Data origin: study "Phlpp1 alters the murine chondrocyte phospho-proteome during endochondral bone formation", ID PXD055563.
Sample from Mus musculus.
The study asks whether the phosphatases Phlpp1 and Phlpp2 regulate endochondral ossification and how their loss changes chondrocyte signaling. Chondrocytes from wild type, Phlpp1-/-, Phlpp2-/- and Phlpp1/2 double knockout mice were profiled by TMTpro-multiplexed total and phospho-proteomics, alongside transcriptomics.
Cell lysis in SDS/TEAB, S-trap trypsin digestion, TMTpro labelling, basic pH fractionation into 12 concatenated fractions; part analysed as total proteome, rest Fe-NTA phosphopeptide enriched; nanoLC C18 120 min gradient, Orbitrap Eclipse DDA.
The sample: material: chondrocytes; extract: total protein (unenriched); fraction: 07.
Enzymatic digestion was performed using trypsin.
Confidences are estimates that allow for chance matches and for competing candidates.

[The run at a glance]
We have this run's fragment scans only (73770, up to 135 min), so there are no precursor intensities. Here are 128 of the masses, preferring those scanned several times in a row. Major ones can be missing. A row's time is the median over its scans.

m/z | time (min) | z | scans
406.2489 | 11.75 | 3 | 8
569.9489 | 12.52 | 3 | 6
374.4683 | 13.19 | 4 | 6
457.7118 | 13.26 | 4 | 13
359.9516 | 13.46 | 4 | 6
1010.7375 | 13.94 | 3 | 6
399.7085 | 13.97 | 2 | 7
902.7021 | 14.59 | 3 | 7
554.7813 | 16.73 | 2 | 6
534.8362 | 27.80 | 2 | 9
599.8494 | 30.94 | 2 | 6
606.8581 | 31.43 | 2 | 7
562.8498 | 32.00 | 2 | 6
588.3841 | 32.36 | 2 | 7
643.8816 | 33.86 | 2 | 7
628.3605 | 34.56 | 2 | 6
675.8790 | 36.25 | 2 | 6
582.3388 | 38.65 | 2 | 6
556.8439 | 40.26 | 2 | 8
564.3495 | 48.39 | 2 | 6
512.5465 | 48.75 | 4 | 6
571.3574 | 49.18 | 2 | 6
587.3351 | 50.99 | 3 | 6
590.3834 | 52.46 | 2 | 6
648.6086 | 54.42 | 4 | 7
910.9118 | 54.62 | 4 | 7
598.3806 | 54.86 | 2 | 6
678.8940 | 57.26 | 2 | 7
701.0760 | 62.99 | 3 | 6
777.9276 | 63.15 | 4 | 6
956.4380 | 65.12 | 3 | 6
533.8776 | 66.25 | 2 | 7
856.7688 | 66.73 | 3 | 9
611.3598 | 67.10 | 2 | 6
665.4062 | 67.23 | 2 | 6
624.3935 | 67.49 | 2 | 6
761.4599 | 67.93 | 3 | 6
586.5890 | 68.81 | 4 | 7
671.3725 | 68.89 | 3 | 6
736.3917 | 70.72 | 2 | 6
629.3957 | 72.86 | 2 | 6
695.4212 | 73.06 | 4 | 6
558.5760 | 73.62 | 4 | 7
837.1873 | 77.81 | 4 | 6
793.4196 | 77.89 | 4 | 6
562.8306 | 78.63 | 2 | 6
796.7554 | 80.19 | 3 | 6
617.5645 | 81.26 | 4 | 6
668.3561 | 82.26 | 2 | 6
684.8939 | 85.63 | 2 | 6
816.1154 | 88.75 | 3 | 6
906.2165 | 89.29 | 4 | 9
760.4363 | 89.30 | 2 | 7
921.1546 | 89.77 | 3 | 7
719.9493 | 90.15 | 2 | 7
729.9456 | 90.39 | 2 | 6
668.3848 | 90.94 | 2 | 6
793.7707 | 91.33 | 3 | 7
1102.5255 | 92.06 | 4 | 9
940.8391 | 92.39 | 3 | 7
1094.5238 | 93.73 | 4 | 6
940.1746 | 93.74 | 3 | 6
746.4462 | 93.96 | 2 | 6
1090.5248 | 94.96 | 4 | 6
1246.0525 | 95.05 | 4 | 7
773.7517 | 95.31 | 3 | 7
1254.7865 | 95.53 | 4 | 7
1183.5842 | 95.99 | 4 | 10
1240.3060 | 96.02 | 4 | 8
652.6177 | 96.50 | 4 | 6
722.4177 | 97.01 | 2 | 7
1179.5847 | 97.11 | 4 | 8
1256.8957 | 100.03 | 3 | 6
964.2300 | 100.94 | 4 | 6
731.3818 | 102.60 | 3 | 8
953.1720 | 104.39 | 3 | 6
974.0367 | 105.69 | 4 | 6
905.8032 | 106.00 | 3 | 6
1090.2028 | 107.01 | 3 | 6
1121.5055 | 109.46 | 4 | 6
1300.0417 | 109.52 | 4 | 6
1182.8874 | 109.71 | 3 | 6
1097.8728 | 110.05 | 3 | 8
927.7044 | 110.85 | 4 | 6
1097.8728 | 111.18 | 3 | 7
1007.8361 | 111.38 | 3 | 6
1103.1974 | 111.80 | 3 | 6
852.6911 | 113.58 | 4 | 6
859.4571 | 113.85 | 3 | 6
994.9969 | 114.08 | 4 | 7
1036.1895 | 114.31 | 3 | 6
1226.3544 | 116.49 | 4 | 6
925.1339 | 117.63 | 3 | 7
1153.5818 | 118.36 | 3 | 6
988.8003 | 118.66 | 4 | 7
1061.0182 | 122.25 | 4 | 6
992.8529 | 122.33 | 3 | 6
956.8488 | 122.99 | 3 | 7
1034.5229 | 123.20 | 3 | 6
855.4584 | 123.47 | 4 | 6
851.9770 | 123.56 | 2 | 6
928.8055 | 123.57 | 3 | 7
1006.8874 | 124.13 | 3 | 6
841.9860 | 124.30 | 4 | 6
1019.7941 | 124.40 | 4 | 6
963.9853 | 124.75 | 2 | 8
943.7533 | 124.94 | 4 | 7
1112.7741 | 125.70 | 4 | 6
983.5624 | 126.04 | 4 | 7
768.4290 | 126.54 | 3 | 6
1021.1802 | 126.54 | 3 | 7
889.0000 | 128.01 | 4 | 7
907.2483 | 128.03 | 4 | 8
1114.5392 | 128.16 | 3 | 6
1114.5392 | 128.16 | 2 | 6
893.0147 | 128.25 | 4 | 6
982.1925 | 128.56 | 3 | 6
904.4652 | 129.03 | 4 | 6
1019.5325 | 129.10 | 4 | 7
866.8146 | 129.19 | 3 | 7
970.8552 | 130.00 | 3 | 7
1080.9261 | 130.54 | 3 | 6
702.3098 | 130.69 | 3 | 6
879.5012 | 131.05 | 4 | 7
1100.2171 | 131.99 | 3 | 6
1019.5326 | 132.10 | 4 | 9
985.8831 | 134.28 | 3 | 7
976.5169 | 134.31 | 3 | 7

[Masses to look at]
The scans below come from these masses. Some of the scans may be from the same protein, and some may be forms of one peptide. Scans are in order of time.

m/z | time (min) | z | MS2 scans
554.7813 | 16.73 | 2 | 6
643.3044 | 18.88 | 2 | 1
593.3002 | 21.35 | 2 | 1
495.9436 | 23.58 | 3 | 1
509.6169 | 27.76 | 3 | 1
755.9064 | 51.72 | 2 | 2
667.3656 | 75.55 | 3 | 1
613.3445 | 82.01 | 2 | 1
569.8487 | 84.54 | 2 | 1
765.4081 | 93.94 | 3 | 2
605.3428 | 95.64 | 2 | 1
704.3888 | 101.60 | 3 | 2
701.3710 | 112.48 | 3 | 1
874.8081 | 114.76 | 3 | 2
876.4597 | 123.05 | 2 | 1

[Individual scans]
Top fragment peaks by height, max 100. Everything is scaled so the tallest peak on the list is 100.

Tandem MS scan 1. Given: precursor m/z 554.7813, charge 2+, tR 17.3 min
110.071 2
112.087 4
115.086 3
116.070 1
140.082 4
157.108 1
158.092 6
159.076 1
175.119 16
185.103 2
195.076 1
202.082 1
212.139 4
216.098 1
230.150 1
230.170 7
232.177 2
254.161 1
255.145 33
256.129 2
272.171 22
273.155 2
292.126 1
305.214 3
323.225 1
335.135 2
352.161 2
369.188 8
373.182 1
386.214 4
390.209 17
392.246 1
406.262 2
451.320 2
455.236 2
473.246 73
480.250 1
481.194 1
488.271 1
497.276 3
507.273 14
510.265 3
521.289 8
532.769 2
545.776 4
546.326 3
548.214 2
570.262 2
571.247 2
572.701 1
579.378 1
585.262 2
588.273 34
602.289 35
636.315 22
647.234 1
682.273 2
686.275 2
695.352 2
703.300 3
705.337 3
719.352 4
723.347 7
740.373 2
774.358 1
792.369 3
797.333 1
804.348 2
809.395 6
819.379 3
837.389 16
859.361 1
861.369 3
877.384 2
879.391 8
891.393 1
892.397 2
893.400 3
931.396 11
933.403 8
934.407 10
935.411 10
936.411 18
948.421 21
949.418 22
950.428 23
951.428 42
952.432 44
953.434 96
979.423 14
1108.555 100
Leading candidate: [TMTpro]-TDDSNPR
Conf.: 99%
Annotation: immonium R-NH3 at 112.087, y1-H2O at 157.108, y1-NH3 at 158.092, y1 at 175.119, y2-H2O at 254.161, y2-NH3 at 255.145, y2 at 272.171, cleaved tag at 305.214, y3-NH3 at 369.188, y3 at 386.214, b1 at 406.262, y4-H2O at 455.236, y4 at 473.246, b2 at 521.289, p-H2O++ at 545.776, y5-H2O at 570.262, y5-NH3 at 571.247, y5 at 588.273, b3 at 636.315, y6-NH3 at 686.275, a4 at 695.352, y6 at 703.300, b4-H2O at 705.337, b4 at 723.347, a5 at 809.395, b5-H2O at 819.379, b5 at 837.389, p at 1108.555

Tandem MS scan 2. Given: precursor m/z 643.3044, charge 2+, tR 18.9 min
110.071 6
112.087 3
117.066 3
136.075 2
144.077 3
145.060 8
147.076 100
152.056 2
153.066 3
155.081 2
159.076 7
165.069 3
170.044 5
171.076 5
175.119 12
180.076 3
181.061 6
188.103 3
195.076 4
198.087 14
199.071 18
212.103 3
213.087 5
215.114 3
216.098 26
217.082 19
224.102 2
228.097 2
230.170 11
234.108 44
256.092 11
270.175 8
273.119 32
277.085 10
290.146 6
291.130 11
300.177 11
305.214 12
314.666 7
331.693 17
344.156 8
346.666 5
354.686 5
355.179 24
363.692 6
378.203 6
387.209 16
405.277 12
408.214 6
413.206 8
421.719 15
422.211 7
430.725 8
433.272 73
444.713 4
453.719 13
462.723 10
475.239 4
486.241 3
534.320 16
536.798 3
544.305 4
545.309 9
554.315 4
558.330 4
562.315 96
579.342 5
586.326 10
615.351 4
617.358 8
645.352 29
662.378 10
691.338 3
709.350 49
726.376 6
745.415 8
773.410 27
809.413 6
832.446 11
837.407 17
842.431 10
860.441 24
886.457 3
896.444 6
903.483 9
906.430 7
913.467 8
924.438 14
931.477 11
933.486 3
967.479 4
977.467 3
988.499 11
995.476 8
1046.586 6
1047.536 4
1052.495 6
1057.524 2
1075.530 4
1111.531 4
Leading candidate: [TMTpro]-QEM[Oxidation]QSAGSQ
Conf.: 99%
Annotation: int(GS-CO) at 117.066, int(GS) at 145.060, y1 at 147.076, int(SA) at 159.076, y2-H2O at 216.098, y2-NH3 at 217.082, y2 at 234.108, y3-H2O at 273.119, int(EM[Oxidation]) at 277.085, y3 at 291.130, cleaved tag at 305.214, y4-H2O at 344.156, a1 at 405.277, b1 at 433.272, a2 at 534.320, b2-H2O at 544.305, b2 at 562.315, b3-CH4SO at 645.352, b3-H2O at 691.338, b3 at 709.350, b4-CH4SO at 773.410, a4 at 809.413, b4 at 837.407, b5-CH4SO at 860.441, a5 at 896.444, b5-H2O at 906.430, b5 at 924.438, b6-CH4SO at 931.477, a6 at 967.479, b6-H2O at 977.467, b7-CH4SO at 988.499, b6 at 995.476, b7 at 1052.495, b8-CH4SO at 1075.530

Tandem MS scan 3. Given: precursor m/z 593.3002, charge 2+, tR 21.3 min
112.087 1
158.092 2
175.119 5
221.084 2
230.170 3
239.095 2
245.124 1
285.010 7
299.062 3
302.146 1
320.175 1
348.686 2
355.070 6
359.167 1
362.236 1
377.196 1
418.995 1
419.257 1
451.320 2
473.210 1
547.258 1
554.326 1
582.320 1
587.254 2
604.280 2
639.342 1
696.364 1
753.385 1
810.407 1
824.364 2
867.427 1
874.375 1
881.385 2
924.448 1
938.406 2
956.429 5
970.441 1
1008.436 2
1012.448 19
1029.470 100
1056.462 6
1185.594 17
Leading candidate: [TMTpro]-GGYGGGGGGSR
Conf.: 90%
Annotation: immonium R-NH3 at 112.087, y1-NH3 at 158.092, y1 at 175.119, y2-NH3 at 245.124, y3-NH3 at 302.146, y4-NH3 at 359.167, b1 at 362.236, b2 at 419.257, y6-NH3 at 473.210, y7 at 547.258, a3 at 554.326, b3 at 582.320, y8-NH3 at 587.254, y8 at 604.280, b4 at 639.342, b5 at 696.364, b6 at 753.385, b7 at 810.407, y10 at 824.364, b8 at 867.427, b9 at 924.448, p at 1185.594

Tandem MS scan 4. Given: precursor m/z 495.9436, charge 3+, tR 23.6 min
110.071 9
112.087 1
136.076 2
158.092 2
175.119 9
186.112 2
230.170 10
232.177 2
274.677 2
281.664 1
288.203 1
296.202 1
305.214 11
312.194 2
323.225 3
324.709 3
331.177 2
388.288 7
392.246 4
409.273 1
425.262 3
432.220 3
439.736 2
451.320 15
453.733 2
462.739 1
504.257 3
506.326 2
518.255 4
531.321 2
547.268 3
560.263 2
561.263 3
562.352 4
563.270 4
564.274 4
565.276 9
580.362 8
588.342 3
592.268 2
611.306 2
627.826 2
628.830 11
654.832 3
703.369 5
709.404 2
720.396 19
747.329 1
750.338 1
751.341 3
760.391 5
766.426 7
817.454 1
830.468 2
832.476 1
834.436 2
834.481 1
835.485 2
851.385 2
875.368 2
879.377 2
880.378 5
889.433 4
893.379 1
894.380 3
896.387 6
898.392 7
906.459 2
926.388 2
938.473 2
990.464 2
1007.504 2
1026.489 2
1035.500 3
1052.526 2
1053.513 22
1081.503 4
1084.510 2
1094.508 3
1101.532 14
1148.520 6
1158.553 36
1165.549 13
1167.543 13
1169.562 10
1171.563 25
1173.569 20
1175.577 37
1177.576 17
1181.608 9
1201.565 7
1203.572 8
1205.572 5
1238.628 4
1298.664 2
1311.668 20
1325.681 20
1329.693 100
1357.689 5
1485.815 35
Leading candidate: [TMTpro]-SRGDGEEK[TMTpro]
Conf.: 90%
Annotation: immonium R-NH3 at 112.087, b2++ at 274.677, cleaved tag at 305.214, b1 at 392.246, y5-H2O++ at 432.220, y1 at 451.320, b6++ at 453.733, b7++ at 518.255, b2-NH3 at 531.321, y2-H2O at 562.352, y2 at 580.362, b3-NH3 at 588.342, b4-NH3 at 703.369, y3 at 709.404, b4 at 720.396, b5-NH3 at 760.391, y4 at 766.426, b6-NH3 at 889.433, b6 at 906.459, y6 at 938.473, a7 at 1007.504, b7 at 1035.500, p at 1485.815

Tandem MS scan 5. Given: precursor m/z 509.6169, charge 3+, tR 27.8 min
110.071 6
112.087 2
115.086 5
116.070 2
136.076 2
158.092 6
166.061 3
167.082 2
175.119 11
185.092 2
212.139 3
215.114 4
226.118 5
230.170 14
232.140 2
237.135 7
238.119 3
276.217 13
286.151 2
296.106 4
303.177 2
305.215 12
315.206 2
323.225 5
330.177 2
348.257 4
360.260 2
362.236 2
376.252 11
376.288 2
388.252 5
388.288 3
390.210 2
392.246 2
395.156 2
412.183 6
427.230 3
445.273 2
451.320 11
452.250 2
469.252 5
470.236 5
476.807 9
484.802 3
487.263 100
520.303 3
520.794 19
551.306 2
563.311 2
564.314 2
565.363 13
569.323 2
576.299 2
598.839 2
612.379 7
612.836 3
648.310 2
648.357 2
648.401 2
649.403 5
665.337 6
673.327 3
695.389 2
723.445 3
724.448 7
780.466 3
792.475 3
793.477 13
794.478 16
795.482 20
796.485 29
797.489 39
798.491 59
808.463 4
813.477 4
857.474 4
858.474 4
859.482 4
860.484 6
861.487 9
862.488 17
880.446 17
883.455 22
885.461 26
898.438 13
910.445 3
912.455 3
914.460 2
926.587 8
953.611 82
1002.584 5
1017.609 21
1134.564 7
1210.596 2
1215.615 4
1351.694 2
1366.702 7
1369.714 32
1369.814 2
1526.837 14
Leading candidate: [TMTpro]-APRPQADPSAGR
Conf.: 99%
Annotation: immonium R-NH3 at 112.087, y1-NH3 at 158.092, y1 at 175.119, y2-NH3 at 215.114, y2 at 232.140, y3-NH3 at 286.151, y3 at 303.177, cleaved tag at 305.215, b3++ at 315.206, a1 at 348.257, b1 at 376.252, y4 at 390.210, int(PQAD) at 412.183, y5-H2O at 469.252, y5-NH3 at 470.236, y5 at 487.263, b7++ at 520.794, b8++ at 569.323, y11++ at 576.299, b3-NH3 at 612.379, b9++ at 612.836, b10++ at 648.357, int(PRPQAD) at 665.337, y7 at 673.327, y9 at 898.438, y11-NH3 at 1134.564, p at 1526.837

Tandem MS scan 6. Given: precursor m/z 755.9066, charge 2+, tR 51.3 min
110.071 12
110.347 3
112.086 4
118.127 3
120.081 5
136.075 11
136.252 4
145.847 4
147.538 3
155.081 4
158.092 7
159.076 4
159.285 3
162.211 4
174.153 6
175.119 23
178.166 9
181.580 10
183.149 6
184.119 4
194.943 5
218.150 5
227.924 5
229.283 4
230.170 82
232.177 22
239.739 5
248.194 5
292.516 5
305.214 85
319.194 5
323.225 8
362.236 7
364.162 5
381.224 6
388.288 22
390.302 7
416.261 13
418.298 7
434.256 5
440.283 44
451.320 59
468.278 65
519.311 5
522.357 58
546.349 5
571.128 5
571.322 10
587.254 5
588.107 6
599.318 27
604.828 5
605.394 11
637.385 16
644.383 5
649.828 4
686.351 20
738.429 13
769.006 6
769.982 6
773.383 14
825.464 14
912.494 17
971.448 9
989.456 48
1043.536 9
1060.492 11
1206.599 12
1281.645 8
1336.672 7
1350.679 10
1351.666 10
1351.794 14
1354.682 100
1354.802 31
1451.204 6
Leading candidate: [TMTpro]-YMSSTDAK[TMTpro]
Conf.: 99%
Annotation: immonium Y at 136.075, cleaved tag at 305.214, a1 at 440.283, y1 at 451.320, b1 at 468.278, y2 at 522.357, a2 at 571.322, b2 at 599.318, y3 at 637.385, b3 at 686.351, y4 at 738.429, b4 at 773.383, y5 at 825.464, y6 at 912.494, b6-H2O at 971.448, b6 at 989.456, y7 at 1043.536, b7 at 1060.492

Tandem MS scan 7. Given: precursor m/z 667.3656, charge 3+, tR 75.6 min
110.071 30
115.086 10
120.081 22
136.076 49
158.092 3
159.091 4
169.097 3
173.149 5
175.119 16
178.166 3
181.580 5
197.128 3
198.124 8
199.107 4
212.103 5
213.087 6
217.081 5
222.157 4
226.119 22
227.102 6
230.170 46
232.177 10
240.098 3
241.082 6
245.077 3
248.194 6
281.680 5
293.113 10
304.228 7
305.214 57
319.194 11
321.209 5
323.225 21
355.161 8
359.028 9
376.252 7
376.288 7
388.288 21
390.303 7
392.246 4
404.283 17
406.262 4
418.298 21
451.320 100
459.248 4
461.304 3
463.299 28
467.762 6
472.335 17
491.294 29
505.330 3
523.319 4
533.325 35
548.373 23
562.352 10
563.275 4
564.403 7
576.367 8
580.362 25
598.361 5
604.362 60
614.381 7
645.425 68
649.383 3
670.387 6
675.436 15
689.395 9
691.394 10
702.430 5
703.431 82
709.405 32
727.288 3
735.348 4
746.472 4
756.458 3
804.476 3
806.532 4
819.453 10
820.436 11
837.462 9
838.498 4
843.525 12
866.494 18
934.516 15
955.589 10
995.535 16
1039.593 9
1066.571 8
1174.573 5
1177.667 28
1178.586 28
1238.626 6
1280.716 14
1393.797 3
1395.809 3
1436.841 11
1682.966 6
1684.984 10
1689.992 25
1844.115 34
Leading candidate: [TMTpro]-IDAVYEAPQEEK[TMTpro]
Conf.: 99%
Annotation: immonium Y at 136.076, y2-H2O++ at 281.680, cleaved tag at 305.214, int(PQE) at 355.161, a1 at 390.303, b1 at 418.298, y1 at 451.320, y5-NH3++ at 459.248, y5++ at 467.762, a2 at 505.330, b2 at 533.325, y2-H2O at 562.352, a3 at 576.367, y2 at 580.362, b3 at 604.362, a4 at 675.436, y3-H2O at 691.394, b4 at 703.431, y3 at 709.405, y4-H2O at 819.453, y4-NH3 at 820.436, y4 at 837.462, a5 at 838.498, b5 at 866.494, y5 at 934.516, b6 at 995.535, b7 at 1066.571

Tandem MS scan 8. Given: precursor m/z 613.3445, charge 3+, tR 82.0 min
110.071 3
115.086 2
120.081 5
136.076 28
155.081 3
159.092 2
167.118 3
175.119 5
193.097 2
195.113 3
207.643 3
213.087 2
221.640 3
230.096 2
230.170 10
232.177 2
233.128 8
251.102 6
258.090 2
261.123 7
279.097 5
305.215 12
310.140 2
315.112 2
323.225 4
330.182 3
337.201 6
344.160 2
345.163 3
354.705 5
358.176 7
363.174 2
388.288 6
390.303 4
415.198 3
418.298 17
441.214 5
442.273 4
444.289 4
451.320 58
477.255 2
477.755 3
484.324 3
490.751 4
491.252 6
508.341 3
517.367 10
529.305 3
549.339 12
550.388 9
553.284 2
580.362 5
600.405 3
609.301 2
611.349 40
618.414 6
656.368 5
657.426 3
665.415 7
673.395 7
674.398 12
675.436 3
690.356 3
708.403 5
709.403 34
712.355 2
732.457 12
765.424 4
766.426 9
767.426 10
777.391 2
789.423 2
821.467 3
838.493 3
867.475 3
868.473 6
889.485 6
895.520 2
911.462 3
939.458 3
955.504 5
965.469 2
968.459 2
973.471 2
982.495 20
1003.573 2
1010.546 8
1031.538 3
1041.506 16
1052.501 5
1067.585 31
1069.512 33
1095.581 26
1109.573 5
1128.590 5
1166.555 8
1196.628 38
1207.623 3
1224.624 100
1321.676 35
Leading candidate: [TMTpro]-LVTGGYDYDVK[TMTpro]
Conf.: 99%
Annotation: immonium Y at 136.076, cleaved tag at 305.215, a1 at 390.303, b1 at 418.298, y1 at 451.320, b2 at 517.367, y2 at 550.388, b3-H2O at 600.405, b3 at 618.414, b4-H2O at 657.426, y3 at 665.415, b4 at 675.436, b5 at 732.457, b6 at 895.520, b7 at 1010.546

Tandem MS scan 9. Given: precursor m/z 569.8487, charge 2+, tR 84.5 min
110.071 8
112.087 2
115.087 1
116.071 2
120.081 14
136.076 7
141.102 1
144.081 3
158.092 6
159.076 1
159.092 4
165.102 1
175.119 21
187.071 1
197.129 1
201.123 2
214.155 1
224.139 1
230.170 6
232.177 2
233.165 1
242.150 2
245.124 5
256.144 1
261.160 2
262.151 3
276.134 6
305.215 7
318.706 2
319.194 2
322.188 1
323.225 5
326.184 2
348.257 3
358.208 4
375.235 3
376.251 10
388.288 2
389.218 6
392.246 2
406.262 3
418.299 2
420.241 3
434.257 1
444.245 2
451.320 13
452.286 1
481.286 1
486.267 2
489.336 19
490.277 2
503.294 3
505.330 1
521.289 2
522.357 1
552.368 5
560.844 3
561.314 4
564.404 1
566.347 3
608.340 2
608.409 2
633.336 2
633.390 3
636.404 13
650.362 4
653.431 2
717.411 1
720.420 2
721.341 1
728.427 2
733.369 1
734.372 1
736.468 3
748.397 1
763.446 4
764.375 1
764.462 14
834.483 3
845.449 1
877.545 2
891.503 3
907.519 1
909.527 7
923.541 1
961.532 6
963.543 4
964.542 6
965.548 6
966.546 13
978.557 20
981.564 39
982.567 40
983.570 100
Leading candidate: [TMTpro]-ALFQLSR
Conf.: 99%
Annotation: immonium R-NH3 at 112.087, immonium F at 120.081, y1-NH3 at 158.092, y1 at 175.119, y2-NH3 at 245.124, y2 at 262.151, cleaved tag at 305.215, a1 at 348.257, y3-NH3 at 358.208, y3 at 375.235, b1 at 376.251, int(LFQ) at 389.218, y4-NH3 at 486.267, b2 at 489.336, y4 at 503.294, p-H2O++ at 560.844, a3 at 608.409, y5-NH3 at 633.336, b3 at 636.404, y5 at 650.362, a4 at 736.468, y6 at 763.446, b4 at 764.462, b5 at 877.545

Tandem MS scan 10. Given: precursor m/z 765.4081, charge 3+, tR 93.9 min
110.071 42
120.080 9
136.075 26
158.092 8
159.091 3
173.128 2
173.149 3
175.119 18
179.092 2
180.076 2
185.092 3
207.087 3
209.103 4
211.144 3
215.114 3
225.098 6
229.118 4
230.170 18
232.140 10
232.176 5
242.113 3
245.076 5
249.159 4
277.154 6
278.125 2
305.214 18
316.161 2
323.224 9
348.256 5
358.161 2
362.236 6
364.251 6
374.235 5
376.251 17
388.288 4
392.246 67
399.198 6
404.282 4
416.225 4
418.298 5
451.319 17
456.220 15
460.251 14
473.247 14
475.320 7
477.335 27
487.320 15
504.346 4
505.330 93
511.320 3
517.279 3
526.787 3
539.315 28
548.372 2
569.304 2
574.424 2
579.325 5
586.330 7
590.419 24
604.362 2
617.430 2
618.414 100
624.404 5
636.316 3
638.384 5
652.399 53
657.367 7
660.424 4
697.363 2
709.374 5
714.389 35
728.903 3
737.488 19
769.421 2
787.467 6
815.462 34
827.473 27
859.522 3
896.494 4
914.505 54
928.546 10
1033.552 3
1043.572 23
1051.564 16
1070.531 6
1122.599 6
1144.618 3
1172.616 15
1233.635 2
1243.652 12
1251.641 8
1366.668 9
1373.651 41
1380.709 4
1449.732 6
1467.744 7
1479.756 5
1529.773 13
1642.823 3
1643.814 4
Leading candidate: [TMTpro]-AYLYLDEAHSIGALGPSGR
Conf.: 99%
Annotation: immonium H at 110.071, immonium Y at 136.075, y1-NH3 at 158.092, y1 at 175.119, int(PS) at 185.092, int(HS-H2O) at 207.087, int(AH) at 209.103, y2-NH3 at 215.114, int(HS) at 225.098, int(LD) at 229.118, y2 at 232.140, int(GPS) at 242.113, int(DE) at 245.076, int(YL-CO) at 249.159, int(YL) at 277.154, cleaved tag at 305.214, a1 at 348.256, int(LDE) at 358.161, b1 at 376.251, y4-NH3 at 399.198, y4 at 416.225, y5-NH3 at 456.220, y5 at 473.247, a2 at 511.320, y11-H2O++ at 517.279, b2 at 539.315, y6-NH3 at 569.304, y6 at 586.330, a3 at 624.404, b3 at 652.399, y7 at 657.367, y8-NH3 at 697.363, y8 at 714.389, a4 at 787.467, b4 at 815.462, y9 at 827.473, y10-H2O at 896.494, y10 at 914.505, b5 at 928.546, y11-H2O at 1033.552, b6 at 1043.572, y11 at 1051.564, y12 at 1122.599, a7 at 1144.618, b7 at 1172.616, y13-H2O at 1233.635, b8 at 1243.652, y13 at 1251.641, y14 at 1366.668, b9 at 1380.709, b10-H2O at 1449.732, b10 at 1467.744, y15 at 1479.756, y16 at 1642.823, y16 isotope at 1643.814
Another precursor seems to contribute: [TMTpro]-GIYMWDVEGR, charge 2, m/z 765.39; its peaks: y4 at 460.251, b2 at 475.320, b3 at 638.384, b4 at 769.421, b6 at 1070.531

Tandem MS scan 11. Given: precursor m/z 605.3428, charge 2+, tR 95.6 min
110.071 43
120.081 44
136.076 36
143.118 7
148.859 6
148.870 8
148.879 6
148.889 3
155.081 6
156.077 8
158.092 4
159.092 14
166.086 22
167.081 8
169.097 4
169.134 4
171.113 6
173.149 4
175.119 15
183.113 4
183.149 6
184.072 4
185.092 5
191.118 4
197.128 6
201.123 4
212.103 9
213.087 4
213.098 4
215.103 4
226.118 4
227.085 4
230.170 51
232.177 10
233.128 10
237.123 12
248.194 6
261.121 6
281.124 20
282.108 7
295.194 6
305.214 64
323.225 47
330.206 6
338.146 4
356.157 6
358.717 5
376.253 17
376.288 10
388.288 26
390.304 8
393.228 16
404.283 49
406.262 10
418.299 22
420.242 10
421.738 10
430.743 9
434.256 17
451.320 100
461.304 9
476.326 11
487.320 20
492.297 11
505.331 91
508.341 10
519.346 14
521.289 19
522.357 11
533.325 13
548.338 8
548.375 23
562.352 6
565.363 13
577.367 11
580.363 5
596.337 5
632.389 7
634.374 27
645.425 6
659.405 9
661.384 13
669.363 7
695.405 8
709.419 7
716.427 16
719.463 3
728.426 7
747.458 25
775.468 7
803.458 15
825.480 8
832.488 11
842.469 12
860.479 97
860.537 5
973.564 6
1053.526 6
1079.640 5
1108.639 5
Leading candidate: [TMTpro]-VTPGGSGLAF
Conf.: 99%
Annotation: immonium F at 120.081, y1 at 166.086, int(PGG) at 212.103, y2 at 237.123, cleaved tag at 305.214, int(PGGSG) at 356.157, a1 at 376.288, b1 at 404.283, b2-H2O at 487.320, b2 at 505.331, p-H2O++ at 596.337, b4 at 659.405, b5 at 716.427, a6 at 775.468, b6 at 803.458, a7 at 832.488, b7-H2O at 842.469, b7 at 860.479, b8 at 973.564

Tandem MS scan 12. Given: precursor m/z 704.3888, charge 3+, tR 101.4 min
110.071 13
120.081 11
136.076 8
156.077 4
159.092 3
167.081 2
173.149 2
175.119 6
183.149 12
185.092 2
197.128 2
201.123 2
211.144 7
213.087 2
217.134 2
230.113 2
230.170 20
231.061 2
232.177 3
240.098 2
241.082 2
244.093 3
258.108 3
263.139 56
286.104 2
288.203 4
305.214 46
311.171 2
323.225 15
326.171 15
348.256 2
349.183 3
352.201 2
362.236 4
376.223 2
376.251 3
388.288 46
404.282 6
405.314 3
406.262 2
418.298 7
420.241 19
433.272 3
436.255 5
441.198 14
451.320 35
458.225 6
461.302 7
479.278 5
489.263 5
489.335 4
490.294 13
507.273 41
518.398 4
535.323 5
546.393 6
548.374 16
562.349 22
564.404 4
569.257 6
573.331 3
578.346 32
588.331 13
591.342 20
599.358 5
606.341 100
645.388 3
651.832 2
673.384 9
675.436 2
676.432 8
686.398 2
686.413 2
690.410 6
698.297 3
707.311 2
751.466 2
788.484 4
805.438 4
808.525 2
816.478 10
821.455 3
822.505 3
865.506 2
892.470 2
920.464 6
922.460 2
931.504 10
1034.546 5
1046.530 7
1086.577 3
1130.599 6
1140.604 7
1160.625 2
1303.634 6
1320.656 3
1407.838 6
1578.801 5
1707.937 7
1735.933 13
Leading candidate: [TMTpro]-DSVPLDDQEK[TMTpro]LPF
Conf.: 99%
Annotation: immonium F at 120.081, y2 at 263.139, cleaved tag at 305.214, int(PLD) at 326.171, y3 at 376.223, b1 at 420.241, int(PLDD) at 441.198, a2 at 479.278, b2-H2O at 489.263, b2 at 507.273, int(PLDDQ) at 569.257, a3 at 578.346, b3-H2O at 588.331, b3 at 606.341, int(EK[TMTpro]L) at 675.436, int(QEK[TMTpro]) at 690.410, int(PLDDQE) at 698.297, a5 at 788.484, int(DQEK[TMTpro]) at 805.438, y4 at 808.525, b5 at 816.478, b6 at 931.504, b7 at 1046.530, b9 at 1303.634, a10 at 1707.937, b10 at 1735.933

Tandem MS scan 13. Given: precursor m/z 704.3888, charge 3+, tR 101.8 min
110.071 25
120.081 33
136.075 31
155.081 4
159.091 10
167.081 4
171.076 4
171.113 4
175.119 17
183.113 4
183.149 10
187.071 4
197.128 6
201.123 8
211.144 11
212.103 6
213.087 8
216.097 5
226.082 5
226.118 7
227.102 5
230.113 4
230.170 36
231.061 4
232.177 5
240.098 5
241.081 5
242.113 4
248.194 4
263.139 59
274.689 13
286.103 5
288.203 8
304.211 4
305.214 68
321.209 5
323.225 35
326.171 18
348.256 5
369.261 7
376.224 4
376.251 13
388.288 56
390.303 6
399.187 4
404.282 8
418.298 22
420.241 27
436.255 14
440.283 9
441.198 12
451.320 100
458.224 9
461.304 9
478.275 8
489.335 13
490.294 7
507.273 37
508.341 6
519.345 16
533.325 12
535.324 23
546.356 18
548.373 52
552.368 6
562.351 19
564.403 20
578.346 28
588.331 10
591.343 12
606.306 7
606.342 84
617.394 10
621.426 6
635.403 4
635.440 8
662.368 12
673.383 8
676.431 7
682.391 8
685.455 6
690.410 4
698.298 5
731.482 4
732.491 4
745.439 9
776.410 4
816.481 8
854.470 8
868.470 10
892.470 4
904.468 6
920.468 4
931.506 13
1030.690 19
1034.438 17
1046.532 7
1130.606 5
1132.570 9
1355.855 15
The same precursor as scan 12 and at about the same time. The peaks in common include that scan's b1, b2, b3, b5, b6, b7, y2 and y3.
Leading candidate: [TMTpro]-DSVPLDDQEK[TMTpro]LPF
Conf.: 99%
Annotation: immonium F at 120.081, y2 at 263.139, cleaved tag at 305.214, int(PLD) at 326.171, y3 at 376.224, b1 at 420.241, int(PLDD) at 441.198, b2 at 507.273, a3 at 578.346, b3-H2O at 588.331, b3 at 606.342, int(QEK[TMTpro]) at 690.410, int(PLDDQE) at 698.298, b5 at 816.481, b10++ at 868.470, b6 at 931.506, b7 at 1046.532

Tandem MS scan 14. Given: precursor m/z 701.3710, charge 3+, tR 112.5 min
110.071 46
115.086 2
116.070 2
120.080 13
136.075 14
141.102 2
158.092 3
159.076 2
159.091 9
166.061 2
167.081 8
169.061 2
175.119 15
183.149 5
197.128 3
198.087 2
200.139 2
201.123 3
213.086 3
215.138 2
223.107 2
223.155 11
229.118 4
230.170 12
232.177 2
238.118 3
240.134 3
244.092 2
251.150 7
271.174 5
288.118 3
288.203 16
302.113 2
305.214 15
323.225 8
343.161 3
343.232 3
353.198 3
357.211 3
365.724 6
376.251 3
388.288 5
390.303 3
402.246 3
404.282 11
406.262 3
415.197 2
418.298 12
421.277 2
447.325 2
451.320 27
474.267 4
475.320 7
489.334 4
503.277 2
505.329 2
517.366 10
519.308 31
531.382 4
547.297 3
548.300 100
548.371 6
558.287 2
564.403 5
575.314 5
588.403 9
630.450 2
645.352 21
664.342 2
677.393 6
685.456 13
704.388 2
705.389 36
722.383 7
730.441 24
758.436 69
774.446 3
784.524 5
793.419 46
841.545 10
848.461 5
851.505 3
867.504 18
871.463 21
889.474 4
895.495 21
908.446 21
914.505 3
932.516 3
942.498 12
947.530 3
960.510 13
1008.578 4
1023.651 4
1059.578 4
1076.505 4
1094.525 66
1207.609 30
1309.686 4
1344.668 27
Leading candidate: [TMTpro]-ENPIHIWDAFTGELR
Conf.: 99%
Annotation: immonium H at 110.071, immonium F at 120.080, y1-NH3 at 158.092, int(TG) at 159.076, immonium W at 159.091, y1 at 175.119, int(IH-CO) at 223.155, int(IH) at 251.150, y2-NH3 at 271.174, int(TGE) at 288.118, y2 at 288.203, int(WD) at 302.113, cleaved tag at 305.214, a1 at 406.262, int(IWD) at 415.197, y4 at 474.267, b2 at 548.300, y5-NH3 at 558.287, y5 at 575.314, b3 at 645.352, y6 at 722.383, a4 at 730.441, b4 at 758.436, y7 at 793.419, a5 at 867.504, b5 at 895.495, y8 at 908.446, b6 at 1008.578, y9-H2O at 1076.505, y9 at 1094.525, y10 at 1207.609, b8 at 1309.686, y11 at 1344.668

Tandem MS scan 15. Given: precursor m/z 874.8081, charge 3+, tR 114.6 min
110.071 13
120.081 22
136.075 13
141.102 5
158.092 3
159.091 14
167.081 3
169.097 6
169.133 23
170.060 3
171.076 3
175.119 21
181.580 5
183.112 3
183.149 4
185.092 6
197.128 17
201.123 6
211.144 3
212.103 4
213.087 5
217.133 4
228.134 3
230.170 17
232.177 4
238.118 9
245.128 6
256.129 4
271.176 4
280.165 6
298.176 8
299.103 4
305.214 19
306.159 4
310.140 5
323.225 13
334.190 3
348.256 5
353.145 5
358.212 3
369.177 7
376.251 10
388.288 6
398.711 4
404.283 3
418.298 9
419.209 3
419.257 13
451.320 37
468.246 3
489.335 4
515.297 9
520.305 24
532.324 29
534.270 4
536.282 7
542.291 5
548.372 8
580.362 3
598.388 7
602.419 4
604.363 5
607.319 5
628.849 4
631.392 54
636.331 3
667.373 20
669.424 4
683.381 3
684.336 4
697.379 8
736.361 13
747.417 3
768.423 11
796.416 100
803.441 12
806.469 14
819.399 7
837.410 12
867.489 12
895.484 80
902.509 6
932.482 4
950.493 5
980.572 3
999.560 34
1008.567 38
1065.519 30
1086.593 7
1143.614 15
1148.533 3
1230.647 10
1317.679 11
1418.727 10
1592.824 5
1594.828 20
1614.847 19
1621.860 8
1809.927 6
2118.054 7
Leading candidate: [TMTpro]-NTFEVIPVTSSGSPVGDVPFIR
Conf.: 99%
Annotation: immonium F at 120.081, y1-NH3 at 158.092, int(SP-H2O) at 167.081, int(PV-CO) at 169.133, y1 at 175.119, int(VT-H2O) at 183.112, int(IP-CO) at 183.149, int(SP) at 185.092, int(PV) at 197.128, int(VT) at 201.123, int(IP) at 211.144, int(PF-CO) at 217.133, int(PF) at 245.128, y2-NH3 at 271.176, int(PVT-H2O) at 280.165, int(PVT) at 298.176, cleaved tag at 305.214, int(PFI) at 358.212, int(PVGD) at 369.177, b1 at 419.257, int(PVGDV) at 468.246, y4-NH3 at 515.297, b2 at 520.305, y4 at 532.324, y12-NH3++ at 607.319, y5 at 631.392, b3 at 667.373, a4 at 768.423, b4 at 796.416, y7 at 803.441, a5 at 867.489, b5 at 895.484, y8 at 902.509, a6 at 980.572, y9 at 999.560, b6 at 1008.567, y10 at 1086.593, y11 at 1143.614, y12 at 1230.647, y13 at 1317.679, y14 at 1418.727, y16 at 1614.847

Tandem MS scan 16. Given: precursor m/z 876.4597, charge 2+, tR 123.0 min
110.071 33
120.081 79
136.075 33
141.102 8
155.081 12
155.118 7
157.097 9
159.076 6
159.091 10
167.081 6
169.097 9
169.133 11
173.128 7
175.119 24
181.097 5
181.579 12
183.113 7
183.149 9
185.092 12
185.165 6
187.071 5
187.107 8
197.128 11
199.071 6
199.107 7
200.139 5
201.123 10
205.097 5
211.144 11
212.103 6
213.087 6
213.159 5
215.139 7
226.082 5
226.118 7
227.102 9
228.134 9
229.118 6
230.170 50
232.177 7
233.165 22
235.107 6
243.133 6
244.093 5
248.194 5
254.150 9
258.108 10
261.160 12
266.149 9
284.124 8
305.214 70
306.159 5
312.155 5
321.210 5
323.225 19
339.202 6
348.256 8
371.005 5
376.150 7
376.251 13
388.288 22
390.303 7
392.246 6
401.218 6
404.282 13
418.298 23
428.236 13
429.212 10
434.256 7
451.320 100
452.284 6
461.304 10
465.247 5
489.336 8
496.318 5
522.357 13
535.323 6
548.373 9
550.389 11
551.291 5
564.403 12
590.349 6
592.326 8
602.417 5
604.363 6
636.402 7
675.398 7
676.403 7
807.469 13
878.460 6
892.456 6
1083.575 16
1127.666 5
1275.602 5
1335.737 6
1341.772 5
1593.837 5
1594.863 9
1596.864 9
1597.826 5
Leading candidate: not identified

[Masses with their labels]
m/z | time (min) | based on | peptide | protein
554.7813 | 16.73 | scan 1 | [TMTpro]-TDDSNPR | Wdr70
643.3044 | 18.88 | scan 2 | [TMTpro]-QEM[Oxidation]QSAGSQ | Hnrnpa3
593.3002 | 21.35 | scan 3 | [TMTpro]-GGYGGGGGGSR | Hnrnpa3
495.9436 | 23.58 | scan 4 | [TMTpro]-SRGDGEEK[TMTpro] | Prpf38b
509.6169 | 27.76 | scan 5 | [TMTpro]-APRPQADPSAGR | Wfs1
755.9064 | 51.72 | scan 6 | [TMTpro]-YMSSTDAK[TMTpro] | Unc45a
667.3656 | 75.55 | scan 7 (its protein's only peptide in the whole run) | [TMTpro]-IDAVYEAPQEEK[TMTpro] | Mmp2 (rests on one peptide)
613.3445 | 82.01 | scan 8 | [TMTpro]-LVTGGYDYDVK[TMTpro] | Wdr70
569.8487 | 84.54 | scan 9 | [TMTpro]-ALFQLSR | Unc45a
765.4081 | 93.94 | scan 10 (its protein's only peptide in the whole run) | [TMTpro]-AYLYLDEAHSIGALGPSGR | Sptlc2 (rests on one peptide)
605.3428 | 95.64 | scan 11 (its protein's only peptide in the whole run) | [TMTpro]-VTPGGSGLAF | Lto1 (rests on one peptide)
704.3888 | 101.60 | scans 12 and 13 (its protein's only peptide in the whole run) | [TMTpro]-DSVPLDDQEK[TMTpro]LPF | Pigs (rests on one peptide)
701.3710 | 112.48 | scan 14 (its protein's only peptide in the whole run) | [TMTpro]-ENPIHIWDAFTGELR | Wrap53 (rests on one peptide)
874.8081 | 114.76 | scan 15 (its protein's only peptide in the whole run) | [TMTpro]-NTFEVIPVTSSGSPVGDVPFIR | Dip2b (rests on one peptide)
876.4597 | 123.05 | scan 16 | no label | -

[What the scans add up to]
- Scans 1 and 8: 2 peptides of WD repeat-containing protein 70 (Wdr70, Q3TWF6). These scans cover residues 200-210 and 600-606 of its 657 residues.
- Scans 2 and 3: 2 peptides of Heterogeneous nuclear ribonucleoprotein A3 (Hnrnpa3, Q8BG05). These scans cover residues 205-213 and 247-257 of its 379 residues.
- Scans 6 and 9: 2 peptides of Protein unc-45 homolog A (Unc45a, Q99KD5). These scans cover residues 145-152 and 573-579 of its 944 residues.